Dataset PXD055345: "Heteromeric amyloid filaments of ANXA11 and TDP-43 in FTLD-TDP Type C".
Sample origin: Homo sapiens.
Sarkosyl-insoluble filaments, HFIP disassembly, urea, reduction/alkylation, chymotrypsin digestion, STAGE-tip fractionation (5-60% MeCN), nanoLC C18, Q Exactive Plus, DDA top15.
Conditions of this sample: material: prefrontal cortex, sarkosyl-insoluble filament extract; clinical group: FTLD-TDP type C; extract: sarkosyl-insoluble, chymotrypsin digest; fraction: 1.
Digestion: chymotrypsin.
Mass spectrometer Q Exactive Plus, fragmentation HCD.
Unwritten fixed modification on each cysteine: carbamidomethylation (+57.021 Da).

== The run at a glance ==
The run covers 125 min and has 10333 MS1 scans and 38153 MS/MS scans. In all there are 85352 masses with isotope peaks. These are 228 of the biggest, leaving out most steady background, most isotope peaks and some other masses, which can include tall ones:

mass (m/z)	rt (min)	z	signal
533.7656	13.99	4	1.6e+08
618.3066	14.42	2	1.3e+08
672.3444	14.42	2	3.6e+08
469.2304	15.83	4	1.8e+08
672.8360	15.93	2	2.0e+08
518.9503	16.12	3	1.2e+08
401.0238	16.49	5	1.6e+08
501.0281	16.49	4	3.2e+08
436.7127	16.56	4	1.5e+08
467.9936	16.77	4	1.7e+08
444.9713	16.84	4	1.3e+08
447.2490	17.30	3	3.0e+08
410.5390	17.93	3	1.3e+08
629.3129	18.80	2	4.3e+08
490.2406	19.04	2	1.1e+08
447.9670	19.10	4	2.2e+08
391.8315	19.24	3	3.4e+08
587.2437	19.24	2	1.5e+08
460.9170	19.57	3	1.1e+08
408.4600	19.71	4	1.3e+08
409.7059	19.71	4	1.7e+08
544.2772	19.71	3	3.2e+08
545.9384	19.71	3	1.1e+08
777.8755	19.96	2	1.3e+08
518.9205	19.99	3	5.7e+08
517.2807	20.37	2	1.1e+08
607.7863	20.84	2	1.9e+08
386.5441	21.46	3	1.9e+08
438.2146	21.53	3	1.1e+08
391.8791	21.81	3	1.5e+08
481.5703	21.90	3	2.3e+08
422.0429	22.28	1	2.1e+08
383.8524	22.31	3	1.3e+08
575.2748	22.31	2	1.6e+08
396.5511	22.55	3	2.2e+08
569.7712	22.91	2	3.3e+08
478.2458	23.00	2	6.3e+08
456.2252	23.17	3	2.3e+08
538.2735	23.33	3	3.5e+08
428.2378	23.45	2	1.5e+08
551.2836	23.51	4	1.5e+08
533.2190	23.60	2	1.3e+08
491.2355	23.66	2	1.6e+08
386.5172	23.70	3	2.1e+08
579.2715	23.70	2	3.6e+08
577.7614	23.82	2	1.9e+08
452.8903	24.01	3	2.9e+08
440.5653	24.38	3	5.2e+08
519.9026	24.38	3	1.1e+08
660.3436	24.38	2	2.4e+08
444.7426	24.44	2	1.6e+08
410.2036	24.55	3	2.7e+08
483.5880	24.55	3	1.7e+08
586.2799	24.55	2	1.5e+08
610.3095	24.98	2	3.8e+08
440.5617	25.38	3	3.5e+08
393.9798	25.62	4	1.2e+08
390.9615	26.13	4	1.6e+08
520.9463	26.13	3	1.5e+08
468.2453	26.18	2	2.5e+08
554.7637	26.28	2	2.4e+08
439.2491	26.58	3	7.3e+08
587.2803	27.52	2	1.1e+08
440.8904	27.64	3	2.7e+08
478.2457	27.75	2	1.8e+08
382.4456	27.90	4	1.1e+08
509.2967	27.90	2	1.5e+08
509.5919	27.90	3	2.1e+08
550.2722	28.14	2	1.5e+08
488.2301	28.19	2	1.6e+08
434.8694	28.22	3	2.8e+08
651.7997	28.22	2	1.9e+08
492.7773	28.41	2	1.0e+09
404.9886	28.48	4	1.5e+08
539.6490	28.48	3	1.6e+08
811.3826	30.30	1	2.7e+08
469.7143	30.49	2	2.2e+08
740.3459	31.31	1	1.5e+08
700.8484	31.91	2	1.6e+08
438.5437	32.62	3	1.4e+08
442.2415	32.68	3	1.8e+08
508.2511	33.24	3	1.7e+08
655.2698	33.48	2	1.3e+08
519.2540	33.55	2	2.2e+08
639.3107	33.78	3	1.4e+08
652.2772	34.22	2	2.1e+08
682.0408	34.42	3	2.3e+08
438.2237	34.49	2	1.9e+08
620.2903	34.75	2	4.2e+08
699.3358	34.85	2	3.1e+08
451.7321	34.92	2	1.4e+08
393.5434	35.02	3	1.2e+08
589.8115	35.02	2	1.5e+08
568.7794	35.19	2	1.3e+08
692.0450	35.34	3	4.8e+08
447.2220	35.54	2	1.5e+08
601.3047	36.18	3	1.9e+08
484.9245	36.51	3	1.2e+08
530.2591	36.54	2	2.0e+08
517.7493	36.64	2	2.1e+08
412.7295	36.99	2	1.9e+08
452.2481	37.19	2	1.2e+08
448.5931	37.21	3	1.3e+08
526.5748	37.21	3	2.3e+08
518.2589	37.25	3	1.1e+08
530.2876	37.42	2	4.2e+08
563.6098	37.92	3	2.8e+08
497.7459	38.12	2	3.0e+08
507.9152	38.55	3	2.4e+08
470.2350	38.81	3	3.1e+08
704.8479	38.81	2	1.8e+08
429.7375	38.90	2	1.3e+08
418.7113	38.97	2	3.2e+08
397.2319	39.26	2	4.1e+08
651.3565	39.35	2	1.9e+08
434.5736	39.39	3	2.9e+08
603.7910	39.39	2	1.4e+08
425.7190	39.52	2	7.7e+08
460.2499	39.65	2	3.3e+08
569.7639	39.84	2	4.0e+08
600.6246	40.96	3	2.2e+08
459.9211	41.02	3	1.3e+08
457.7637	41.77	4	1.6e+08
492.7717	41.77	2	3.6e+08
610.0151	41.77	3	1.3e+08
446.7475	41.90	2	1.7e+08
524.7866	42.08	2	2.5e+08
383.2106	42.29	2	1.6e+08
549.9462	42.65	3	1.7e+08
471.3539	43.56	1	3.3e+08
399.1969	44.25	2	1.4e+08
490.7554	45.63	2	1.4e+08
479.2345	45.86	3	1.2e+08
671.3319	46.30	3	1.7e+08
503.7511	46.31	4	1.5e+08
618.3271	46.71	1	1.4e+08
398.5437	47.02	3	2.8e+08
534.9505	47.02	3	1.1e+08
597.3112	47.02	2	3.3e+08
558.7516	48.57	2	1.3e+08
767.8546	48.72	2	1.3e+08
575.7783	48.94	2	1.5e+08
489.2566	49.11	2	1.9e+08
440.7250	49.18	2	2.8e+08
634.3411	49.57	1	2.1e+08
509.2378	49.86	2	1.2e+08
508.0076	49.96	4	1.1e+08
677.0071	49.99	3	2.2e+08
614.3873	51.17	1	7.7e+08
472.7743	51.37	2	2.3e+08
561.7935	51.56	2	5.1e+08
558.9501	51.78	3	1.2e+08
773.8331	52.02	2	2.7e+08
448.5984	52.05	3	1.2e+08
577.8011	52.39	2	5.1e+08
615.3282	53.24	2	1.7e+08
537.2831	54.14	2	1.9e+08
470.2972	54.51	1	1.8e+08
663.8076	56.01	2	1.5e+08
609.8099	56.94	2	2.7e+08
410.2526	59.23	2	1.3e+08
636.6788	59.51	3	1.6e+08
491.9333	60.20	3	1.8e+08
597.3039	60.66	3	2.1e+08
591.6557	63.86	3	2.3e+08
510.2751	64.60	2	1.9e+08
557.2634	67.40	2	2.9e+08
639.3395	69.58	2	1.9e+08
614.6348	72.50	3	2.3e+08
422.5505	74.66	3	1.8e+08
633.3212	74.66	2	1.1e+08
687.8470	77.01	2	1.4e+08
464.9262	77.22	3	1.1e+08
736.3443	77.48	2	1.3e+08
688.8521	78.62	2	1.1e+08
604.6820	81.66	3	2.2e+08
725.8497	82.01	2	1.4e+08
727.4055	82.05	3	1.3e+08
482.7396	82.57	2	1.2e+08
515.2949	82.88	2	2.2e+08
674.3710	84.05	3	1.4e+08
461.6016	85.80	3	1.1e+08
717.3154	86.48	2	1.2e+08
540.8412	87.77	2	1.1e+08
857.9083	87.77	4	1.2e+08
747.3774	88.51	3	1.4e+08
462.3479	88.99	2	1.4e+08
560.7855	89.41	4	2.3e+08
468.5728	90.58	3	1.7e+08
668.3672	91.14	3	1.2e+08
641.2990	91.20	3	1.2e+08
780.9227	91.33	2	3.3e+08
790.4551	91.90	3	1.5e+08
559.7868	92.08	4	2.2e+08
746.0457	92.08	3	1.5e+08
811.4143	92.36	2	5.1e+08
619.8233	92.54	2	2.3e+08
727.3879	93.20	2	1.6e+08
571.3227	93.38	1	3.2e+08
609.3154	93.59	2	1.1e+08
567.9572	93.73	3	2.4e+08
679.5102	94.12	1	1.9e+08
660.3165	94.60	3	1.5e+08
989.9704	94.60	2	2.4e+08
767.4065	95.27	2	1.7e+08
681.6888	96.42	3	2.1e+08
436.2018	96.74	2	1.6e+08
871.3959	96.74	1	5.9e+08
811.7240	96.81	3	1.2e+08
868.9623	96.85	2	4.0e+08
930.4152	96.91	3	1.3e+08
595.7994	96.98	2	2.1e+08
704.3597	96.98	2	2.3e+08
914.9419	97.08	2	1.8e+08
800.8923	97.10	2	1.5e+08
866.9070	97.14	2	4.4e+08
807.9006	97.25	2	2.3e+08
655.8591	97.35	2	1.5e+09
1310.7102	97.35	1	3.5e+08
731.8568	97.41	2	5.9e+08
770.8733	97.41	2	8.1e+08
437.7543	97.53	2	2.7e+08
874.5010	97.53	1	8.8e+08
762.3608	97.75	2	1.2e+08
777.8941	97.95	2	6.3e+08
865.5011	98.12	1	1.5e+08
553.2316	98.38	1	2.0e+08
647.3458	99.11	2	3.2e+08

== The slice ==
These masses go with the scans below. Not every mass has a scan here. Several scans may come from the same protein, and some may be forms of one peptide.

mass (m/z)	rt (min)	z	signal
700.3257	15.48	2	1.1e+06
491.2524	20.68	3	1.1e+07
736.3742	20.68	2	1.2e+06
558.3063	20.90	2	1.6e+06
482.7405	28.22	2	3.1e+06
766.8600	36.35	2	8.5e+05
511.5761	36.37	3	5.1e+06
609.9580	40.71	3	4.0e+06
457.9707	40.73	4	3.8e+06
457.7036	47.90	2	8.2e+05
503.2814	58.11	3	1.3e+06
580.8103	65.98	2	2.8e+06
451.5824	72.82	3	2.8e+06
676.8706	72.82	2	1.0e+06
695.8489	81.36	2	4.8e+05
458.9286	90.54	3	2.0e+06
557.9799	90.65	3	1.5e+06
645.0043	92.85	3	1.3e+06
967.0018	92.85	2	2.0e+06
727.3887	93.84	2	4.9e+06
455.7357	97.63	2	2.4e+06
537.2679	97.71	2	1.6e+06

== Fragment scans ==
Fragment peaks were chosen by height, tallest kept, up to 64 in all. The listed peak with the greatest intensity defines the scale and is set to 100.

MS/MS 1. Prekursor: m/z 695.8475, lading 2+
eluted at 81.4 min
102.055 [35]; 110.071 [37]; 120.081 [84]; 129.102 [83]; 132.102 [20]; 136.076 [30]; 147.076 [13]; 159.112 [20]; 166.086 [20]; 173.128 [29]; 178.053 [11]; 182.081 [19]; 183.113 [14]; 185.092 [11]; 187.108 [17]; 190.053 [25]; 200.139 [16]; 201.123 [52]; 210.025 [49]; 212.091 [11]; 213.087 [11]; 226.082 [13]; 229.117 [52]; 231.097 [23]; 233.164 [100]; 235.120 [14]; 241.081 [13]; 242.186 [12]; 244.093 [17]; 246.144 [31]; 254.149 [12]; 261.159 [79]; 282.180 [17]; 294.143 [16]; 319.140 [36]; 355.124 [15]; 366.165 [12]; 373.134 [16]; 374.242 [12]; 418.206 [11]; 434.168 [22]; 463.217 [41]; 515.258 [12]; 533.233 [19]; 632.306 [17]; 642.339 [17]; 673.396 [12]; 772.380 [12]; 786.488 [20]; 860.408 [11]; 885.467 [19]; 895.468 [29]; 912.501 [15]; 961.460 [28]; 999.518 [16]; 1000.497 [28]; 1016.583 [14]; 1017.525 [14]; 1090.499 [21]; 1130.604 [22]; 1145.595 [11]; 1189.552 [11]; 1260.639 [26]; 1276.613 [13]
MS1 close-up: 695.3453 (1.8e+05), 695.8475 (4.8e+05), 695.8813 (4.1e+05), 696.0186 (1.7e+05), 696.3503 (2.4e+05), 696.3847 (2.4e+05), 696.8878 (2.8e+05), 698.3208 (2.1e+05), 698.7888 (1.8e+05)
Assignment: ISVETDIVVDHY picked at isotope +1
How sure: 99%
Protein: Heat shock protein 75 kDa, mitochondrial (TRAP1, Q12931)
Fragment assignments: 102.06 immonium E; 110.07 immonium H; 136.08 immonium Y; 173.13 a2; 182.08 y1; 183.11 b2-H2O; 201.12 b2; 282.18 b3-H2O; 319.14 y2; 434.17 y3; 533.23 y4; 632.31 y5; 860.41 y7; 961.46 y8; 1090.50 y9; 1189.55 y10; 1276.61 y11

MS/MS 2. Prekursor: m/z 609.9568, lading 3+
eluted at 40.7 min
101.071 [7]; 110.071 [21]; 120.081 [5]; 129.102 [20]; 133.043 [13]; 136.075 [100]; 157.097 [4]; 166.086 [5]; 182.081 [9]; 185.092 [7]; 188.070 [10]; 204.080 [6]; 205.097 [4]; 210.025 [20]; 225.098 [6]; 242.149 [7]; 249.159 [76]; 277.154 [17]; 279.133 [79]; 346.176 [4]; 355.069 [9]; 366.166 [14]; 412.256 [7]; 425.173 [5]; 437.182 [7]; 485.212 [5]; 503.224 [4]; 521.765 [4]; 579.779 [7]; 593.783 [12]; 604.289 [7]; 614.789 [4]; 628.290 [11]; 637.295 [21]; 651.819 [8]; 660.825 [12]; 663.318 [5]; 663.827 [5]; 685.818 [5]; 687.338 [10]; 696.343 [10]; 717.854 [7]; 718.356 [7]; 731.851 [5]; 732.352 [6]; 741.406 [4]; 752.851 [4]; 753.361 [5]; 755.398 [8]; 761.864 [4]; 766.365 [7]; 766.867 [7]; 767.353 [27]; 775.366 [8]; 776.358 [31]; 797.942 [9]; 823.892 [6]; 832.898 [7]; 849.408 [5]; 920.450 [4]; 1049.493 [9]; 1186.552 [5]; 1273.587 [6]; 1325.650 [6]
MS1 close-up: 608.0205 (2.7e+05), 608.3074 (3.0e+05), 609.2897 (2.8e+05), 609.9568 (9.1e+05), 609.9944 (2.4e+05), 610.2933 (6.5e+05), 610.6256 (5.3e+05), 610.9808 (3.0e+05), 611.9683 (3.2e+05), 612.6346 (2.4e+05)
Assignment: YLCAPNRHLAEHSPY
How sure: 99%
Protein: Heat shock protein 75 kDa, mitochondrial (TRAP1, Q12931)
Fragment assignments: 110.07 immonium H; 133.04 immonium C(cam); 136.08 immonium Y; 157.10 int(SP-CO); 182.08 y1; 185.09 int(SP); 225.10 int(HS); 249.16 a2; 277.15 b2; 279.13 y2; 366.17 y3; 437.18 b3; 485.21 y4-H2O; 503.22 y4; 651.82 y11-H2O^2; 660.83 y11^2; 663.32 b11^2; 687.34 y12-H2O^2; 696.34 y12^2; 731.85 b12^2; 732.35 b12^2+i; 766.37 b13-H2O^2; 766.87 b13-H2O^2+i; 767.35 y13-H2O^2; 775.37 b13^2; 776.36 y13^2; 823.89 b14^2; 832.90 y14^2; 1325.65 b11

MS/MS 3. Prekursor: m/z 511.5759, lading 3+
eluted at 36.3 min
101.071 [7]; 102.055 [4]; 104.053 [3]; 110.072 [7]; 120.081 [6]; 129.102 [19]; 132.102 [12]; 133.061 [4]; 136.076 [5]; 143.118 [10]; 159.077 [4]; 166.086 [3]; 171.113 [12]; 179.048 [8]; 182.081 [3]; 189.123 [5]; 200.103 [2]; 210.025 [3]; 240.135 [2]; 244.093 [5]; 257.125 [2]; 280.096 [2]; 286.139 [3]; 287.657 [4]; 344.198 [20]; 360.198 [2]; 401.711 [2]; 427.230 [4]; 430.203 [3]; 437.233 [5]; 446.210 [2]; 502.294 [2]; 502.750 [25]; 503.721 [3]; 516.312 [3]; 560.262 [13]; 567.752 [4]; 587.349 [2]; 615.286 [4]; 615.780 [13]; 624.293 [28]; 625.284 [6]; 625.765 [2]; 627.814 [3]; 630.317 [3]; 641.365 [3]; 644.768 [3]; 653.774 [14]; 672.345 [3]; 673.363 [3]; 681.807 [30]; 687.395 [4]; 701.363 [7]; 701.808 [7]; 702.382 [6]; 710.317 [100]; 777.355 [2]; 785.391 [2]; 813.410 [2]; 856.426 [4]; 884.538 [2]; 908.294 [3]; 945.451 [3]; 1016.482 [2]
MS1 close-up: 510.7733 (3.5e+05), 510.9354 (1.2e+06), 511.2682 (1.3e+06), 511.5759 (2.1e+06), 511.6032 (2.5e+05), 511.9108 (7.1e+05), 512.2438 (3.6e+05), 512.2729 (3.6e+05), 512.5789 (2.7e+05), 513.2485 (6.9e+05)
Assignment: LGDQDMAN[+0.9840]NRREL
How sure: 98%
Protein: Dual specificity protein phosphatase 26 (DUSP26, Q9BV47)
Fragment assignments: 101.07 immonium Q; 102.06 immonium E; 104.05 immonium M; 132.10 y1; 143.12 a2; 171.11 b2; 244.09 int(DQ); 286.14 b3; 344.20 y5^2; 401.71 y6^2; 437.23 y7^2; 502.75 y8^2; 560.26 y9^2; 615.29 y10-H2O^2; 615.78 y10-NH3^2; 624.29 y10^2; 681.81 y11^2; 687.40 y5; 701.81 y12-NH3^2; 710.32 y12^2; 785.39 y6-NH3; 856.43 y7-NH3

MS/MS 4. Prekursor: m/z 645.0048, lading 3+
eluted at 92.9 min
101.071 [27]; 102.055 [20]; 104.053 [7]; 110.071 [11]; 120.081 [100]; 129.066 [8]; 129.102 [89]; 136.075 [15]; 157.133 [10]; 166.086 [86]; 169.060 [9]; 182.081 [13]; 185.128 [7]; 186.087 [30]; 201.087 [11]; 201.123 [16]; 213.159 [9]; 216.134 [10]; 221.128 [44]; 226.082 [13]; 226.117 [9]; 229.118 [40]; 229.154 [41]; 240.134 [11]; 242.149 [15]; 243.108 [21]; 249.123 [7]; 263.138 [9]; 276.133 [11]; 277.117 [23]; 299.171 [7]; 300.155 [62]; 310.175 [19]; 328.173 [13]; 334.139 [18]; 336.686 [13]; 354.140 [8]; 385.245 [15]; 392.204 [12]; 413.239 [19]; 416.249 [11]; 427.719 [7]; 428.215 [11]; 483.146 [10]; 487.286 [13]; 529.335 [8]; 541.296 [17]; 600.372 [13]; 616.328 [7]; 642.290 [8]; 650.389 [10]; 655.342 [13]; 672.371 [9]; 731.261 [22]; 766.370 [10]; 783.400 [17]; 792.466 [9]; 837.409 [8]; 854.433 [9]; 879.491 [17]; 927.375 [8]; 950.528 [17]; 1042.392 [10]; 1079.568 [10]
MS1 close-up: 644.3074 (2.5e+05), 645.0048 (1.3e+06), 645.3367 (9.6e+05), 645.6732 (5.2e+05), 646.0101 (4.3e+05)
Assignment: LDALQNQAEASSKIIGQF
How sure: 99%
Protein: Heat shock protein 75 kDa, mitochondrial (TRAP1, Q12931)
Fragment assignments: 101.07 immonium Q; 102.06 immonium E; 120.08 immonium F; 157.13 int(AL-CO); 166.09 y1; 185.13 int(AL); 186.09 int(GQ); 201.09 int(AE); 201.12 a2; 216.13 int(SK); 229.12 b2; 242.15 int(LQ); 243.11 int(QN); 276.13 y2-H2O; 277.12 y2-NH3; 299.17 int(IGQ); 300.16 b3; 334.14 y3-NH3; 385.25 a4; 413.24 b4; 416.25 int(SSKI); 428.22 int(DALQ); 541.30 b5; 655.34 b6; 766.37 b7-NH3; 783.40 b7; 792.47 y7; 837.41 b8-NH3; 854.43 b8; 879.49 y8; 950.53 y9; 1079.57 y10

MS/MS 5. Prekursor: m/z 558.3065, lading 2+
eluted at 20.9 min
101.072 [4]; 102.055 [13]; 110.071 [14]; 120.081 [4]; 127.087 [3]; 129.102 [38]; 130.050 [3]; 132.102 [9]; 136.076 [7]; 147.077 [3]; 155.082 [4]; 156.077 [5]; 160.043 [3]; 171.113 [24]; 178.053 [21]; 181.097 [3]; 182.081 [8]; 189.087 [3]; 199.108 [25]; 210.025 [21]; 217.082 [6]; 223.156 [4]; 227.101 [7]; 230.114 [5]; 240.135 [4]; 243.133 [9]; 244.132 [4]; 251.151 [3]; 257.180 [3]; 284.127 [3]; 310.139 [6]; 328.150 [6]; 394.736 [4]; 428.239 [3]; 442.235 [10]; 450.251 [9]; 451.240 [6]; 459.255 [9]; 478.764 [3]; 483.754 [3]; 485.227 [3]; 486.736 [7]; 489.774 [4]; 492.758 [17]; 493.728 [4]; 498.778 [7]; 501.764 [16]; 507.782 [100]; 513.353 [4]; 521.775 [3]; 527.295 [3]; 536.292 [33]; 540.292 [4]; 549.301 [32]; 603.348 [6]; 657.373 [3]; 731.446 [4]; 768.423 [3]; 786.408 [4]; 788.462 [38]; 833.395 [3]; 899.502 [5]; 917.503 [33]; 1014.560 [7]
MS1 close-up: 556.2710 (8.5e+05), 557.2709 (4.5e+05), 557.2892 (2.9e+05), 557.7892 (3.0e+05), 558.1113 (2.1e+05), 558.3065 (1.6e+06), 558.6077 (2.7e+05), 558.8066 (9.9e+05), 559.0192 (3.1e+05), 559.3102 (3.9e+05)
Assignment: TPEGKRVSEL
How sure: 99%
Protein: Mitochondrial carnitine/acylcarnitine carrier protein (SLC25A20, O43772)
Fragment assignments: 102.06 immonium E; 132.10 y1; 171.11 a2; 181.10 b2-H2O; 189.09 int(SE-CO); 199.11 b2; 217.08 int(SE); 227.10 int(PE); 243.13 y2-H2O; 284.13 int(PEG); 310.14 b3-H2O; 328.15 b3; 394.74 y7^2; 428.24 b8^2; 450.25 y8-H2O^2; 459.26 y8^2; 483.75 b9-H2O^2; 492.76 b9^2; 498.78 y9-H2O^2; 507.78 y9^2; 549.30 precursor-H2O^2; 603.35 y5; 731.45 y6; 788.46 y7; 899.50 y8-H2O; 917.50 y8; 1014.56 y9

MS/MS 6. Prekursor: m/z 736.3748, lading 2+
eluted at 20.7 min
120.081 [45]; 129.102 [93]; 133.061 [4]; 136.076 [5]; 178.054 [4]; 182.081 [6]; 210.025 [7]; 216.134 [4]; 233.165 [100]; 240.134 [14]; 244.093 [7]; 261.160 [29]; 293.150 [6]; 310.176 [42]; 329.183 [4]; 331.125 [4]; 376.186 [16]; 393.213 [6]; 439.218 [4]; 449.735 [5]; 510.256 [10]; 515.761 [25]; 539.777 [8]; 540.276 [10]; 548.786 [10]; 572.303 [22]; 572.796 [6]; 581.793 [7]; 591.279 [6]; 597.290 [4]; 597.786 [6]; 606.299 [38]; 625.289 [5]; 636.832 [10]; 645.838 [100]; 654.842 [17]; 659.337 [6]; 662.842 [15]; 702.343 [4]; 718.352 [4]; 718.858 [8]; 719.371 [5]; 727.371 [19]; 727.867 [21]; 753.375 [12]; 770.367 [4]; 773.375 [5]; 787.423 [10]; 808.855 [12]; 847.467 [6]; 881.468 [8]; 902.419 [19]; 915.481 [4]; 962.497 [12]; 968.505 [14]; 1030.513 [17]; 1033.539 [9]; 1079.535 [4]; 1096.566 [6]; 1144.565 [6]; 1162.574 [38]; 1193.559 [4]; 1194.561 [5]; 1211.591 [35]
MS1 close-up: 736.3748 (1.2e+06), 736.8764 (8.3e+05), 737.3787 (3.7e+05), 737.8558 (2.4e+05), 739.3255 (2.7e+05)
Assignment: FIDQSKKDAEKY
How sure: 99%
Protein: Heat shock protein 75 kDa, mitochondrial (TRAP1, Q12931)
Fragment assignments: 120.08 immonium F; 136.08 immonium Y; 182.08 y1; 216.13 int(SK); 233.17 a2; 244.09 int(DQ); 261.16 b2; 293.15 y2-NH3; 310.18 y2; 329.18 int(AEK); 331.13 int(DQS); 376.19 b3; 439.22 y3; 510.26 y4; 539.78 y9-H2O^2; 540.28 y9-NH3^2; 548.79 y9^2; 581.79 b10^2; 591.28 b5; 597.29 y10-H2O^2; 597.79 y10-NH3^2; 606.30 y10^2; 625.29 y5; 636.83 b11-H2O^2; 645.84 b11^2; 662.84 y11^2; 702.34 b6-NH3; 719.37 b6; 727.37 precursor-H2O^2; 727.87 precursor-NH3^2; 753.38 y6; 847.47 b7; 881.47 y7; 962.50 b8; 968.51 y8; 1033.54 b9; 1079.54 y9-NH3; 1096.57 y9; 1144.57 b10-H2O; 1162.57 b10; 1194.56 y10-NH3; 1211.59 y10

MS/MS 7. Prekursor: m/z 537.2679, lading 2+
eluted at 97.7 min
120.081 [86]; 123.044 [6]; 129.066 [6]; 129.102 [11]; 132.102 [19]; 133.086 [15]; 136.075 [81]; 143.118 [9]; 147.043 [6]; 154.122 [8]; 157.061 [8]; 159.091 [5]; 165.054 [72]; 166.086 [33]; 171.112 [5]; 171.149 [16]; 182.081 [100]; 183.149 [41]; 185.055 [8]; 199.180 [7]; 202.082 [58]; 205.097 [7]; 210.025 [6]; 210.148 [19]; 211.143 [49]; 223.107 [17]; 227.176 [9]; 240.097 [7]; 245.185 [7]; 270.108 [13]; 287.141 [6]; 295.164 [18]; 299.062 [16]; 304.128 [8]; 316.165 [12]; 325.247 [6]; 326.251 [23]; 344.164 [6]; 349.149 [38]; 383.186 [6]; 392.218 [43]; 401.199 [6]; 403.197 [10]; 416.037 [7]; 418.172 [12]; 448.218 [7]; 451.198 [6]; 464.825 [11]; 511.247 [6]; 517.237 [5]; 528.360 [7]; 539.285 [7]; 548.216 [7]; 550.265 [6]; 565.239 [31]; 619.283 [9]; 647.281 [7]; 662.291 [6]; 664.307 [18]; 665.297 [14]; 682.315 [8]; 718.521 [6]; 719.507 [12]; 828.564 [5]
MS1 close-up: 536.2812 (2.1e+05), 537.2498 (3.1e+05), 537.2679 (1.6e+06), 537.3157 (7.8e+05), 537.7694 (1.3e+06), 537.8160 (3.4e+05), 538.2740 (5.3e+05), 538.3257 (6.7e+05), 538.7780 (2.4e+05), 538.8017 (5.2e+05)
Assignment: SNFVSFPLY
How sure: 99%
Protein: Heat shock protein 75 kDa, mitochondrial (TRAP1, Q12931)
Fragment assignments: 120.08 immonium F; 136.08 immonium Y; 182.08 y1; 183.15 int(PL-CO); 185.06 b2-NH3; 202.08 b2; 211.14 int(PL); 295.16 y2; 349.15 b3; 392.22 y3; 448.22 b4; 517.24 b5-H2O; 539.29 y4; 664.31 b6-H2O; 665.30 b6-NH3; 682.32 b6

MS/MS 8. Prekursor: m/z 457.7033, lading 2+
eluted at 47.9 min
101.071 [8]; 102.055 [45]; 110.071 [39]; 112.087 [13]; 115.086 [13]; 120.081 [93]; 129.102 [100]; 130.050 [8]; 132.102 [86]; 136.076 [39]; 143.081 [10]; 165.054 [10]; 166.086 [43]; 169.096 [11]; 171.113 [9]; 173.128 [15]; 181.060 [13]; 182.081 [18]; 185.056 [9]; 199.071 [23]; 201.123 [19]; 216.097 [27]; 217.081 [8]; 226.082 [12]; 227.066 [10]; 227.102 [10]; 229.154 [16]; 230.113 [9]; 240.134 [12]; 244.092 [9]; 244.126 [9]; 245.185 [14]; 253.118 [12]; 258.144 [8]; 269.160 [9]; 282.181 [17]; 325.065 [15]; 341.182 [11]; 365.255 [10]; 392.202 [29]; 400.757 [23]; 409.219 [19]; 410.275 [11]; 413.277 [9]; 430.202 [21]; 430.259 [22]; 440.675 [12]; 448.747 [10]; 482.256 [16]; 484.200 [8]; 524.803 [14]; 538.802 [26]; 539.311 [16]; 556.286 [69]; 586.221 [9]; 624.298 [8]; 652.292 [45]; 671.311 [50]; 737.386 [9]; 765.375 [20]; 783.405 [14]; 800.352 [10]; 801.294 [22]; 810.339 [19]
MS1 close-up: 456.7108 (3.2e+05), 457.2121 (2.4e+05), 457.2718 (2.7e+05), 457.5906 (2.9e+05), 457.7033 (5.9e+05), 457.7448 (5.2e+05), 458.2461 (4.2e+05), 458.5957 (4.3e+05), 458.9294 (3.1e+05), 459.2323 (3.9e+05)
Assignment: NEDFRSF
How sure: 80%
Alternatives: DQDFRSF [15%]
Different peptides fit this precursor.
Protein: OTU domain-containing protein 7B (OTUD7B, Q6GQQ9), if the peptide is right
Fragment assignments for the first candidate: 102.06 immonium E; 112.09 immonium R-NH3; 120.08 immonium F; 166.09 y1; 216.10 a2; 226.08 b2-H2O; 227.07 b2-NH3; 244.09 b2; 253.12 y2; 409.22 y3; 556.29 y4; 671.31 y5; 800.35 y6

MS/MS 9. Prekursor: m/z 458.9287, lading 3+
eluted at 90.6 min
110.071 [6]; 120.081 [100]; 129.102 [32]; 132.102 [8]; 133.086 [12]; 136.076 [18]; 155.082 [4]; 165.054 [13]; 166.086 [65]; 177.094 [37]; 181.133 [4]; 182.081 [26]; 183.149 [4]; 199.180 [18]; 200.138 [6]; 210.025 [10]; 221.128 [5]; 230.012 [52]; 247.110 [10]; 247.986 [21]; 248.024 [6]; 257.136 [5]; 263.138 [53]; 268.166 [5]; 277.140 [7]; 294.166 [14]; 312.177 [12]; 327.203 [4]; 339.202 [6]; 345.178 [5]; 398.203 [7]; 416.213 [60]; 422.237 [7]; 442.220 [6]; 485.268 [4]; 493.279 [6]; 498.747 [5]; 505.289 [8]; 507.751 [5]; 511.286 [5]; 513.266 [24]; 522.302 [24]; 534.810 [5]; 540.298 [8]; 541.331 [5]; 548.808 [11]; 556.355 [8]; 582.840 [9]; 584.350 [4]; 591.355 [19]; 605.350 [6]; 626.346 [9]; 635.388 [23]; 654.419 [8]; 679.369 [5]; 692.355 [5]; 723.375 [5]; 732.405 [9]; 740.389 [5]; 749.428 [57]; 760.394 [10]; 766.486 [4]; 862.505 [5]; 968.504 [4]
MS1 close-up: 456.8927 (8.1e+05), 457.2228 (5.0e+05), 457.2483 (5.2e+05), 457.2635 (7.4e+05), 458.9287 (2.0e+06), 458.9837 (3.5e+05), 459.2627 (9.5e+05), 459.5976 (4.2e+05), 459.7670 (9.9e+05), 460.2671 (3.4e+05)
Assignment: KTDAPLNIRSIF
How sure: 99%
Protein: Heat shock protein 75 kDa, mitochondrial (TRAP1, Q12931)
Fragment assignments: 120.08 immonium F; 166.09 y1; 257.14 b5^2; 345.18 b3; 398.20 b4-H2O; 416.21 b4; 485.27 a5; 505.29 b9^2; 513.27 b5; 522.30 y4; 540.30 b10-NH3^2; 548.81 b10^2; 605.35 b11^2; 626.35 b6; 635.39 y5; 732.41 y6-NH3; 740.39 b7; 749.43 y6; 862.51 y7

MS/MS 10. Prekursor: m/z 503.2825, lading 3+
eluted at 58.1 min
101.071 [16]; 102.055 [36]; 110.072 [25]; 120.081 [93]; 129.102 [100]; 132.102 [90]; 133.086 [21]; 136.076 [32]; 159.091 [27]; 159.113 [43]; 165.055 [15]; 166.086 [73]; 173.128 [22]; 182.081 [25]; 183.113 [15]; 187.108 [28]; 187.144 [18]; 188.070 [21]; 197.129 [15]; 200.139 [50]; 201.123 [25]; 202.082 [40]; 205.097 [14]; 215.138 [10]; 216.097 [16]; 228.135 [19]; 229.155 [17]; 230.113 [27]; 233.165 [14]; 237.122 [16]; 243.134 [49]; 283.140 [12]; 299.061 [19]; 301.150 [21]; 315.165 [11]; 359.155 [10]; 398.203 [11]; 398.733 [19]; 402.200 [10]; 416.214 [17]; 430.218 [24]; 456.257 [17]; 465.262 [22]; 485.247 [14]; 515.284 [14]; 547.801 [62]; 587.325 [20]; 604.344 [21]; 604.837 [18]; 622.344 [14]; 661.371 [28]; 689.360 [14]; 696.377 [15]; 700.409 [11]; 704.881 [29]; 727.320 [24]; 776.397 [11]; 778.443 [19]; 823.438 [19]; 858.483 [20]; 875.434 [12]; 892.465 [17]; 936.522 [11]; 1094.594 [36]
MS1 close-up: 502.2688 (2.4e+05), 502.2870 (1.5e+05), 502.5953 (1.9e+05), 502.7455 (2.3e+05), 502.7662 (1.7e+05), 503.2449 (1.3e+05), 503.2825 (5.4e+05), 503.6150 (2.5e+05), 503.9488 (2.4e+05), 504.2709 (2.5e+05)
Assignment: VSNLGTIARSGSKAF
How sure: 90%
Protein: Heat shock protein 75 kDa, mitochondrial (TRAP1, Q12931)
Fragment assignments: 120.08 immonium F; 159.11 a2; 166.09 y1; 183.11 y3^2; 187.11 b2; 237.12 y2; 283.14 b3-H2O; 301.15 b3; 315.17 int(SNL); 547.80 y11^2; 604.34 y12^2; 661.37 y13^2; 704.88 y14^2; 823.44 y8; 936.52 y9; 1094.59 y11

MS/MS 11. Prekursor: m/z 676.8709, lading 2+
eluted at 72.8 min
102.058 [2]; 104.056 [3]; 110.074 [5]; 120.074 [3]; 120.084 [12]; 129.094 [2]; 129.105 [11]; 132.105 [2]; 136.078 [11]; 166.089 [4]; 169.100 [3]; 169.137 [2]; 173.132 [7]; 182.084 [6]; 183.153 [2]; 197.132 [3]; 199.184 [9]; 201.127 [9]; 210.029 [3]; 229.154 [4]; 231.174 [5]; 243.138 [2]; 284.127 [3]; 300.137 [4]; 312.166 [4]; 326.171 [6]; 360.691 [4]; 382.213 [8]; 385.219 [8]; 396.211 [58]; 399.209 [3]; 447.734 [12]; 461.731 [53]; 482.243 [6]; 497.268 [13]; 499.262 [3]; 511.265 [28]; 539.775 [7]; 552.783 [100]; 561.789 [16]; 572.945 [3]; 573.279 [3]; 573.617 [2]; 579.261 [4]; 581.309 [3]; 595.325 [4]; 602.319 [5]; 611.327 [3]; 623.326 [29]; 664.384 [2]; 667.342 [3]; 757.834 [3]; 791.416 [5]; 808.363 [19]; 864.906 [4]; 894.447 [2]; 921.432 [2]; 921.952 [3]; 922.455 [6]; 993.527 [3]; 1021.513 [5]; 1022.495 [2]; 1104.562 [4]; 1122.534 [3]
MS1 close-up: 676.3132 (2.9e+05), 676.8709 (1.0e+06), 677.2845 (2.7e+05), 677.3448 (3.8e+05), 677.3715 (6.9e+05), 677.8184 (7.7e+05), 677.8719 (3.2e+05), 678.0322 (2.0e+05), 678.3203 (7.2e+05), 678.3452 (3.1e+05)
Assignment: RLDTHPAMVTVL
How sure: 99%
Protein: Heat shock protein 75 kDa, mitochondrial (TRAP1, Q12931)
Fragment assignments: 300.14 int(PAM); 360.69 b6^2; 385.22 b3; 396.21 b7^2; 399.21 int(PAMV); 461.73 b8^2; 511.27 b9^2; 552.78 b10-H2O^2; 561.79 b10^2; 602.32 b11-H2O^2; 611.33 b11^2; 623.33 b5; 791.42 b7; 922.46 b8; 1104.56 b10-H2O

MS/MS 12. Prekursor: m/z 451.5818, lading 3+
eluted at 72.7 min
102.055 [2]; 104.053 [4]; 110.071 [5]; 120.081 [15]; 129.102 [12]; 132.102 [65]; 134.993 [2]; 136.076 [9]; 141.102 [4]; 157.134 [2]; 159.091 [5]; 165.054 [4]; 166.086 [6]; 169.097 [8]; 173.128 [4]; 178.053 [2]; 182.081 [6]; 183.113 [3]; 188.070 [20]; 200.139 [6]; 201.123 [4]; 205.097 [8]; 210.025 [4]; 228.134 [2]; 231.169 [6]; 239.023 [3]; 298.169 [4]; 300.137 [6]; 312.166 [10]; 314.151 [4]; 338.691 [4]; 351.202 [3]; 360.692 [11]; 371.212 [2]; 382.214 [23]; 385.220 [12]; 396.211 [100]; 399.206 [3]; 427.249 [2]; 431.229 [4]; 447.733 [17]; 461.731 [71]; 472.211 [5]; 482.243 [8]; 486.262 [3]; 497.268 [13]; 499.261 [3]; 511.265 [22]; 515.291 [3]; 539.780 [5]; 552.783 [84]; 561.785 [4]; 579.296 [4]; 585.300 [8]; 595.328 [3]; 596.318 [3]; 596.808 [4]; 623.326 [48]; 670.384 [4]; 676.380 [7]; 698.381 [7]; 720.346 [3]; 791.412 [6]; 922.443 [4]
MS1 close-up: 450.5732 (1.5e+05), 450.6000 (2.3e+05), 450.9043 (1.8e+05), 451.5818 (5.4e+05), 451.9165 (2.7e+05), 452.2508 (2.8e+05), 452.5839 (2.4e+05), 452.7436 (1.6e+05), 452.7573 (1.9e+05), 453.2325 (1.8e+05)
Same neutral mass as scan 11, in a different charge state and at about the same time. The peaks in common include scan 11's b3, b5, b6^2, b7, b7^2, b8^2, b9^2 and b10^2.
Assignment: RLDTHPAMVTVL
How sure: 99%
Protein: Heat shock protein 75 kDa, mitochondrial (TRAP1, Q12931)
Fragment assignments: 104.05 immonium M; 110.07 immonium H; 132.10 y1; 141.10 int(PA-CO); 169.10 int(PA); 173.13 int(VT-CO); 183.11 int(VT-H2O); 201.12 int(VT); 231.17 y2; 300.14 int(PAM); 312.17 b5^2; 360.69 b6^2; 385.22 b3; 396.21 b7^2; 399.21 int(PAMV); 431.23 int(MVTV); 461.73 b8^2; 486.26 b4; 511.27 b9^2; 552.78 b10-H2O^2; 561.79 b10^2; 595.33 a5; 623.33 b5; 791.41 b7

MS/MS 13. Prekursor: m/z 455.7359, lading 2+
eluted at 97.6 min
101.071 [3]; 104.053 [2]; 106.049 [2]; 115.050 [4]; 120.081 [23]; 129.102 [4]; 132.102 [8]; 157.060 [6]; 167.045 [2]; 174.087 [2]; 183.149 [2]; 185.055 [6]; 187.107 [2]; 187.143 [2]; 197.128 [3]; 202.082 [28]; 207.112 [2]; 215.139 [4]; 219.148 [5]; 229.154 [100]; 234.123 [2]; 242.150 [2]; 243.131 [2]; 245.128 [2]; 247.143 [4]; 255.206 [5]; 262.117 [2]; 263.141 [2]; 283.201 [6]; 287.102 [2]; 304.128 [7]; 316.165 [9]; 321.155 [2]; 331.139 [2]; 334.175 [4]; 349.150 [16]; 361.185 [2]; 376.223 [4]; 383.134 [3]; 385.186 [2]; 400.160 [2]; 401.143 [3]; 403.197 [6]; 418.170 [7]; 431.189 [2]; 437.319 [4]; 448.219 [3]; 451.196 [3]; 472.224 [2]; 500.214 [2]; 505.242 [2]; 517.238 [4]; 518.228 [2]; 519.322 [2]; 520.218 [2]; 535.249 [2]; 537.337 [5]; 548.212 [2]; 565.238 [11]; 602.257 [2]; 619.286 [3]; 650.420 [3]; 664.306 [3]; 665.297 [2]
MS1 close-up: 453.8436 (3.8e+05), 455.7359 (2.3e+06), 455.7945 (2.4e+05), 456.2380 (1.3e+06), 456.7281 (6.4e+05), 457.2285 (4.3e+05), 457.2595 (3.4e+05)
Compared with scan 7, this peptide measures about 163.06 Da lighter. The peaks in common include scan 7's b2, b3 and b4. Shifted by that mass: that scan's y2 to 132.10 (y1 here), y3 to 229.15 (y2 here), y4 to 376.22 (y3 here).
Assignment: SNFVSFPL
How sure: 99%
Protein: Heat shock protein 75 kDa, mitochondrial (TRAP1, Q12931)
Fragment assignments: 120.08 immonium F; 132.10 y1; 174.09 a2; 185.06 b2-NH3; 187.11 int(VS); 202.08 b2; 219.15 int(FV-CO); 229.15 y2; 234.12 int(NF-CO); 245.13 int(FP); 247.14 int(FV); 262.12 int(NF); 316.17 int(FVS-H2O); 321.16 a3; 331.14 b3-H2O; 334.18 int(FVS); 349.15 b3; 361.19 int(NFV); 376.22 y3; 431.19 b4-NH3; 448.22 b4; 517.24 b5-H2O; 518.23 b5-NH3; 535.25 b5; 664.31 b6-H2O; 665.30 b6-NH3

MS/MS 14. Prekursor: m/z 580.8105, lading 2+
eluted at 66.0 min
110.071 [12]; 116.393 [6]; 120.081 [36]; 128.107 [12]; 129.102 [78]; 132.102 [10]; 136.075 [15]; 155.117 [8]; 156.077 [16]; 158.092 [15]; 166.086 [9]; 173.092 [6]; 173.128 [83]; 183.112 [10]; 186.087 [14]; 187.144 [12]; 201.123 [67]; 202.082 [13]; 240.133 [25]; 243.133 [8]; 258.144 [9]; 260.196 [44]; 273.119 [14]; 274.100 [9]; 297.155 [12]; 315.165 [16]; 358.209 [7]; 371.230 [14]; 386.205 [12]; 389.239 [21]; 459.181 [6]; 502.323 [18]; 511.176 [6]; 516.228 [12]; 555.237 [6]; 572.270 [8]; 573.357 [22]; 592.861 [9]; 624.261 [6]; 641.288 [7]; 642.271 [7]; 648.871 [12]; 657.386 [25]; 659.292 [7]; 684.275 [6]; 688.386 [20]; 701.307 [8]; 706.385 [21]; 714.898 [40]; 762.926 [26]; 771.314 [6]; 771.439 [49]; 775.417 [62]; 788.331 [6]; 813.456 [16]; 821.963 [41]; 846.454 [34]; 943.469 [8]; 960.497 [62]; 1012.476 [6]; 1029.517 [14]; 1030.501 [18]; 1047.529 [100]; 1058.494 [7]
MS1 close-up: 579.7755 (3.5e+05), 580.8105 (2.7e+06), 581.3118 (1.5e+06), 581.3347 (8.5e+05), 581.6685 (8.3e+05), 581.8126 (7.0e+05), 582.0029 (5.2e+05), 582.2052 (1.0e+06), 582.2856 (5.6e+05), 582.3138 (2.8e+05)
Assignment: ISNASDALEKL
How sure: 99%
Protein: Heat shock protein 75 kDa, mitochondrial (TRAP1, Q12931)
Fragment assignments: 132.10 y1; 158.09 int(NA-CO); 173.13 a2; 183.11 b2-H2O; 186.09 int(NA); 201.12 b2; 202.08 int(SN); 240.13 int(EK-H2O); 243.13 int(LE); 258.14 int(EK); 260.20 y2; 273.12 int(SNA); 274.10 int(ASD); 297.16 b3-H2O; 315.17 b3; 358.21 a4; 371.23 y3-H2O; 386.21 b4; 389.24 y3; 502.32 y4; 573.36 y5; 641.29 b7-H2O; 642.27 b7-NH3; 659.29 b7; 688.39 y6; 775.42 y7; 846.45 y8; 943.47 y9-NH3; 960.50 y9; 1029.52 b10; 1030.50 y10-NH3; 1047.53 y10

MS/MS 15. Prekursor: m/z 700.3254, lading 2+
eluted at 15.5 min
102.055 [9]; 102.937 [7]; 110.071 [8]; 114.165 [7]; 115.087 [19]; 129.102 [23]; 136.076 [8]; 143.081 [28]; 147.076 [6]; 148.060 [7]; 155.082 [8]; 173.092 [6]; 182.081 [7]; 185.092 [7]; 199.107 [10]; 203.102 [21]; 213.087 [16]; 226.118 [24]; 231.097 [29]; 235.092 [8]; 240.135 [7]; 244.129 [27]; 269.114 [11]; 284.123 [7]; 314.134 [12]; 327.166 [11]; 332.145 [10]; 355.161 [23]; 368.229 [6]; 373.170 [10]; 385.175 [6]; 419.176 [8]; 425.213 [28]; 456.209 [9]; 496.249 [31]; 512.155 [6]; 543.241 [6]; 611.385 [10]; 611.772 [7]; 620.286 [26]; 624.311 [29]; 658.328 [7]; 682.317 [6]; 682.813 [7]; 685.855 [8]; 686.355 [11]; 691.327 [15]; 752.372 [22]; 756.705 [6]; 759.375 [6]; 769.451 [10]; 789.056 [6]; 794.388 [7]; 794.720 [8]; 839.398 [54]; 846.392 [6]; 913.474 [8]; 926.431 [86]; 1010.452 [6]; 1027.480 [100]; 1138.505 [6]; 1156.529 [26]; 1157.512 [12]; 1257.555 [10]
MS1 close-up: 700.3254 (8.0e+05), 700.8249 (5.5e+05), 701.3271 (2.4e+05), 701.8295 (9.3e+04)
Assignment: AATETSSQQARSY
How sure: 99%
Protein: SH2 domain-containing protein 3C (SH2D3C, Q8N5H7)
Fragment assignments: 102.06 immonium E; 115.09 a2; 136.08 immonium Y; 143.08 b2; 155.08 int(AT-H2O); 173.09 int(AT); 182.08 y1; 203.10 int(TE-CO); 213.09 int(TE-H2O); 226.12 b3-H2O; 231.10 int(TE); 244.13 b3; 269.11 y2; 314.13 int(TET-H2O); 332.15 int(TET); 355.16 b4-H2O; 373.17 b4; 419.18 int(TETS); 425.21 y3; 456.21 b5-H2O; 496.25 y4; 543.24 b6-H2O; 620.29 y11-H2O^2; 624.31 y5; 691.33 precursor-H2O^2; 752.37 y6; 839.40 y7; 926.43 y8; 1010.45 y9-NH3; 1027.48 y9; 1138.51 y10-H2O; 1156.53 y10; 1257.56 y11

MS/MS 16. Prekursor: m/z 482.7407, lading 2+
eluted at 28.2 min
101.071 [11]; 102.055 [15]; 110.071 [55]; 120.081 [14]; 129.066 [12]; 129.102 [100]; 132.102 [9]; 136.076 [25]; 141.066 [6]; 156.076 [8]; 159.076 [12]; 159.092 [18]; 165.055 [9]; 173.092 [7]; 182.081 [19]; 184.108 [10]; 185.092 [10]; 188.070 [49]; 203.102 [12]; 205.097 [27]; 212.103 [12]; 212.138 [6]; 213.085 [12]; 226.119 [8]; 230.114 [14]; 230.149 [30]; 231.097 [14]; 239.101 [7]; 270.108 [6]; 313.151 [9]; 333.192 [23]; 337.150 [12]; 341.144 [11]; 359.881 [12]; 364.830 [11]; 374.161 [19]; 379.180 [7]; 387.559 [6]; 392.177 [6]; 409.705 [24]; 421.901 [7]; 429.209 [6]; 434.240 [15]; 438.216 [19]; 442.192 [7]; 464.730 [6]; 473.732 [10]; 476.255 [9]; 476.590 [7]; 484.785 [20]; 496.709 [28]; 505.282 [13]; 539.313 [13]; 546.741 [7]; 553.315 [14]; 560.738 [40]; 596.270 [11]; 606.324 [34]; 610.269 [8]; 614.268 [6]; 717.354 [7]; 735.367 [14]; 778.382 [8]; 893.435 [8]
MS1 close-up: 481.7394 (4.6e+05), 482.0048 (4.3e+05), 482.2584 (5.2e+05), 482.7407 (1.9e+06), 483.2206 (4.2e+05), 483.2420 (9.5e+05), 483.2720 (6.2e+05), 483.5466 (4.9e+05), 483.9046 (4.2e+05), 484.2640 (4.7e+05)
Assignment: AGTETATKW
How sure: 99%
Protein: Amine oxidase [flavin-containing] A (MAOA, P21397)
Fragment assignments: 101.07 a2; 102.06 immonium E; 129.07 b2; 159.09 immonium W; 205.10 y1; 212.10 b3-H2O; 230.11 b3; 333.19 y2; 341.14 b4-H2O; 409.71 y7-H2O^2; 434.24 y3; 438.22 y8-H2O^2; 442.19 b5-H2O; 473.73 precursor-H2O^2; 606.32 y5; 717.35 y6-H2O; 735.37 y6; 893.44 y8

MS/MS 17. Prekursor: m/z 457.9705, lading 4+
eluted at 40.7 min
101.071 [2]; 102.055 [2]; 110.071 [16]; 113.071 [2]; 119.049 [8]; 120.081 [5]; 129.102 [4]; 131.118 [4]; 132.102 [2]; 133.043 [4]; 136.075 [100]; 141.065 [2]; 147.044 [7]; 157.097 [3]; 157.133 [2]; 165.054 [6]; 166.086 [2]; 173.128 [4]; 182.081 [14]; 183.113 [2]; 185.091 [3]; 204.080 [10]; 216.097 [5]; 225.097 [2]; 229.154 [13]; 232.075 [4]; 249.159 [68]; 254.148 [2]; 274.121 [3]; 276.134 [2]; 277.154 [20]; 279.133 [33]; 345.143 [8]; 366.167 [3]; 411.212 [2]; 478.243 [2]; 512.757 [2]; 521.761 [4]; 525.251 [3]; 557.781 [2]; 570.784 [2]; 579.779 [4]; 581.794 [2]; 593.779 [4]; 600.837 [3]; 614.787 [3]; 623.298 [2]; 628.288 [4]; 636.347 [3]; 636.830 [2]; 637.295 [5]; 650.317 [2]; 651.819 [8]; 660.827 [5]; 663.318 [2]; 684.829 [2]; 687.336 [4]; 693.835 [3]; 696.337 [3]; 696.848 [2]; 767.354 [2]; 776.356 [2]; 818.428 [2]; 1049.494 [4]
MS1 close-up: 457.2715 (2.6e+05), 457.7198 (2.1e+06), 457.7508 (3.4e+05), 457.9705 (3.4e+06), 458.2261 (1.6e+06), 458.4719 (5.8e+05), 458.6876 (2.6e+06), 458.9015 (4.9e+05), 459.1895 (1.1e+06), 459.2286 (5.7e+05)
Assignment: YLCAPNRHLAEHSPY picked at isotope +1
How sure: 99%
Protein: Heat shock protein 75 kDa, mitochondrial (TRAP1, Q12931)
Fragment assignments: 102.06 immonium E; 110.07 immonium H; 133.04 immonium C(cam); 136.08 immonium Y; 157.10 int(SP-CO); 182.08 y1; 185.09 int(SP); 204.08 int(CA-CO); 225.10 int(HS); 232.08 int(CA); 249.16 a2; 274.12 int(LC); 277.15 b2; 279.13 y2; 366.17 y3; 651.82 y11-H2O^2; 660.83 y11^2; 663.32 b11^2; 687.34 y12-H2O^2; 696.34 y12^2; 767.35 y13-H2O^2; 776.36 y13^2

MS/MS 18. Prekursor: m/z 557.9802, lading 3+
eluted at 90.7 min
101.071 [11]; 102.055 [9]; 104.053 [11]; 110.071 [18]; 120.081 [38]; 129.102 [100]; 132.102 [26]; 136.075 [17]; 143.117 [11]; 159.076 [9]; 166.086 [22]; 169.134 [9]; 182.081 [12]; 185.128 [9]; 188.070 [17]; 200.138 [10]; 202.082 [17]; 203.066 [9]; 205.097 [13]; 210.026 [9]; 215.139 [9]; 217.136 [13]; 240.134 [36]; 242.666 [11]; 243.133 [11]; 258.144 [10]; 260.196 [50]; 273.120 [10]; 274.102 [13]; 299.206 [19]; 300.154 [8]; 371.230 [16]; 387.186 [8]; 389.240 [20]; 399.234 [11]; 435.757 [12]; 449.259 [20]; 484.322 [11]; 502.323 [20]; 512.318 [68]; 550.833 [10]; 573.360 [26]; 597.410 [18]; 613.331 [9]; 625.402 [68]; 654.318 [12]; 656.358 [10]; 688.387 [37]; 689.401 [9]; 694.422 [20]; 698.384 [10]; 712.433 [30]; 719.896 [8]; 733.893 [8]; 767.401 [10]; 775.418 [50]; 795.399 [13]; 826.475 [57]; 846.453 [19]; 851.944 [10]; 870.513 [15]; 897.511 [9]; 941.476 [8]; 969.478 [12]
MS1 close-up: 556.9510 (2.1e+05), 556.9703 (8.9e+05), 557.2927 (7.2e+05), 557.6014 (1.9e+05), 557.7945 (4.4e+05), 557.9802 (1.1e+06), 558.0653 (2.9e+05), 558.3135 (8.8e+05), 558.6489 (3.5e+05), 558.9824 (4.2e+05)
Compared with scan 14, this peptide measures about 511.31 Da heavier. Recurring here: that scan's y1, y2, y3, y4, y5, y6, y7 and y8. Shifted by that mass: that scan's b2 to 712.43 (b6 here), b3 to 826.48 (b7 here), b4 to 897.51 (b8 here).
Assignment: IRELISNASDALEKL
How sure: 99%
Protein: Heat shock protein 75 kDa, mitochondrial (TRAP1, Q12931)
Fragment assignments: 102.06 immonium E; 132.10 y1; 159.08 int(AS); 185.13 int(AL); 202.08 int(SN); 203.07 int(SD); 215.14 int(EL-CO); 240.13 int(EK-H2O); 243.13 int(EL); 258.14 int(EK); 260.20 y2; 273.12 int(SNA); 274.10 int(ASD); 300.15 int(DAL); 371.23 y3-H2O; 387.19 int(SDAL); 389.24 y3; 399.23 b3; 449.26 b8^2; 484.32 a4; 502.32 y4; 512.32 b4; 573.36 y5; 597.41 a5; 625.40 b5; 688.39 y6; 694.42 b6-H2O; 712.43 b6; 775.42 y7; 826.48 b7; 846.45 y8; 897.51 b8

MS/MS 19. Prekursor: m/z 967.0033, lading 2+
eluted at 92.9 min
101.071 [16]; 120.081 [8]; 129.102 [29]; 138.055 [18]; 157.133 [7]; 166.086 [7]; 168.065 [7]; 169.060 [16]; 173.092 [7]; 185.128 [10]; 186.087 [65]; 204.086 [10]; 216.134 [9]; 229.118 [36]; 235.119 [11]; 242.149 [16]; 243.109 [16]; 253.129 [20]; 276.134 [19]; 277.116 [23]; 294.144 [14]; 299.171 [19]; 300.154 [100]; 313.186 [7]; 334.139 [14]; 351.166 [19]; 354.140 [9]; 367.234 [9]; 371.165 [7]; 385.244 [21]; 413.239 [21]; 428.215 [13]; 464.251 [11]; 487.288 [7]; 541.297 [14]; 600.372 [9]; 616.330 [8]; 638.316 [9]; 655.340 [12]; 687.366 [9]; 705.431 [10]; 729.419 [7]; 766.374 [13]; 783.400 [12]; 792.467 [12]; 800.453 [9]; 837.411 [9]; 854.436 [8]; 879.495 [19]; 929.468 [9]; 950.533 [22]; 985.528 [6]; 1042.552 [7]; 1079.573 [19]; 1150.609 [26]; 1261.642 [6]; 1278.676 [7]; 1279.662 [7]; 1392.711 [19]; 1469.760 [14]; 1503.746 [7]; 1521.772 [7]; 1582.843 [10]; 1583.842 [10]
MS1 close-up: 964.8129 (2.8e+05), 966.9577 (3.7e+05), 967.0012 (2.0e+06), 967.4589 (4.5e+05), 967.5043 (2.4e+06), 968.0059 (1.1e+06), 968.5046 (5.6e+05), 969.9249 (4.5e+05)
The same neutral mass as scan 4, in a different charge state and at about the same time. The peaks in common include that scan's b6, b7, b8, y1, y7, y8, y9 and y10.
Assignment: LDALQNQAEASSKIIGQF
How sure: 99%
Protein: Heat shock protein 75 kDa, mitochondrial (TRAP1, Q12931)
Fragment assignments: 101.07 immonium Q; 120.08 immonium F; 157.13 int(AL-CO); 166.09 y1; 185.13 int(AL); 186.09 int(GQ); 216.13 int(SK); 229.12 b2; 242.15 int(LQ); 243.11 int(QN); 276.13 y2-H2O; 277.12 y2-NH3; 294.14 y2; 299.17 int(IGQ); 300.15 b3; 313.19 int(ALQ); 334.14 y3-NH3; 351.17 y3; 371.17 int(QNQ); 385.24 a4; 413.24 b4; 428.22 int(DALQ); 464.25 y4; 541.30 b5; 638.32 b6-NH3; 655.34 b6; 705.43 y6; 766.37 b7-NH3; 783.40 b7; 792.47 y7; 837.41 b8-NH3; 854.44 b8; 879.50 y8; 950.53 y9; 1079.57 y10; 1150.61 y11; 1261.64 y12-NH3; 1278.68 y12; 1392.71 y13; 1469.76 b14; 1503.75 y14-NH3; 1582.84 b15; 1583.84 b15+i

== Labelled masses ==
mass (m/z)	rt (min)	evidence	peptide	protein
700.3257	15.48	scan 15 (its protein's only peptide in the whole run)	AATETSSQQARSY	SH2D3C (rests on one peptide)
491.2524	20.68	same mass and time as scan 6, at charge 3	FIDQSKKDAEKY	TRAP1
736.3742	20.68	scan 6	FIDQSKKDAEKY	TRAP1
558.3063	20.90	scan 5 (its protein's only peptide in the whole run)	TPEGKRVSEL	SLC25A20 (rests on one peptide)
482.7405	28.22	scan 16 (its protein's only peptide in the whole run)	AGTETATKW	MAOA (rests on one peptide)
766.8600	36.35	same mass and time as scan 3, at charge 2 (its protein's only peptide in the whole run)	LGDQDMAN[+0.9840]NRREL	DUSP26 (rests on one peptide)
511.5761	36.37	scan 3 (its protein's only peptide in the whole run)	LGDQDMAN[+0.9840]NRREL	DUSP26 (rests on one peptide)
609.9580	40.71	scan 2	YLCAPNRHLAEHSPY	TRAP1
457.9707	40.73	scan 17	YLCAPNRHLAEHSPY picked at isotope +1	TRAP1
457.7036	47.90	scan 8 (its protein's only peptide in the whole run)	NEDFRSF (uncertain)	OTUD7B, if the peptide is right (rests on one peptide)
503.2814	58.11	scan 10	VSNLGTIARSGSKAF	TRAP1
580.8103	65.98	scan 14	ISNASDALEKL	TRAP1
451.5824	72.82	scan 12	RLDTHPAMVTVL	TRAP1
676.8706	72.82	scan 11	RLDTHPAMVTVL	TRAP1
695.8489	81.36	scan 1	ISVETDIVVDHY picked at isotope +1	TRAP1
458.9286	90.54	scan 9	KTDAPLNIRSIF	TRAP1
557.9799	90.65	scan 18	IRELISNASDALEKL	TRAP1
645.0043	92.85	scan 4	LDALQNQAEASSKIIGQF	TRAP1
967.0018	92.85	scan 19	LDALQNQAEASSKIIGQF	TRAP1
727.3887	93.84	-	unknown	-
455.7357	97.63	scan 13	SNFVSFPL	TRAP1
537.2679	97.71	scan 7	SNFVSFPLY	TRAP1

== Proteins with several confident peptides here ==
- Scans 1, 2, 4, 6, 7, 9, 10, 11, 12, 13, 14, 17, 18 and 19: 11 peptides of Heat shock protein 75 kDa, mitochondrial (TRAP1, Q12931). These scans cover residues 113-127, 169-201, 278-286, 332-343, 426-437, 499-513, 548-559 and 602-613 of its 704 residues.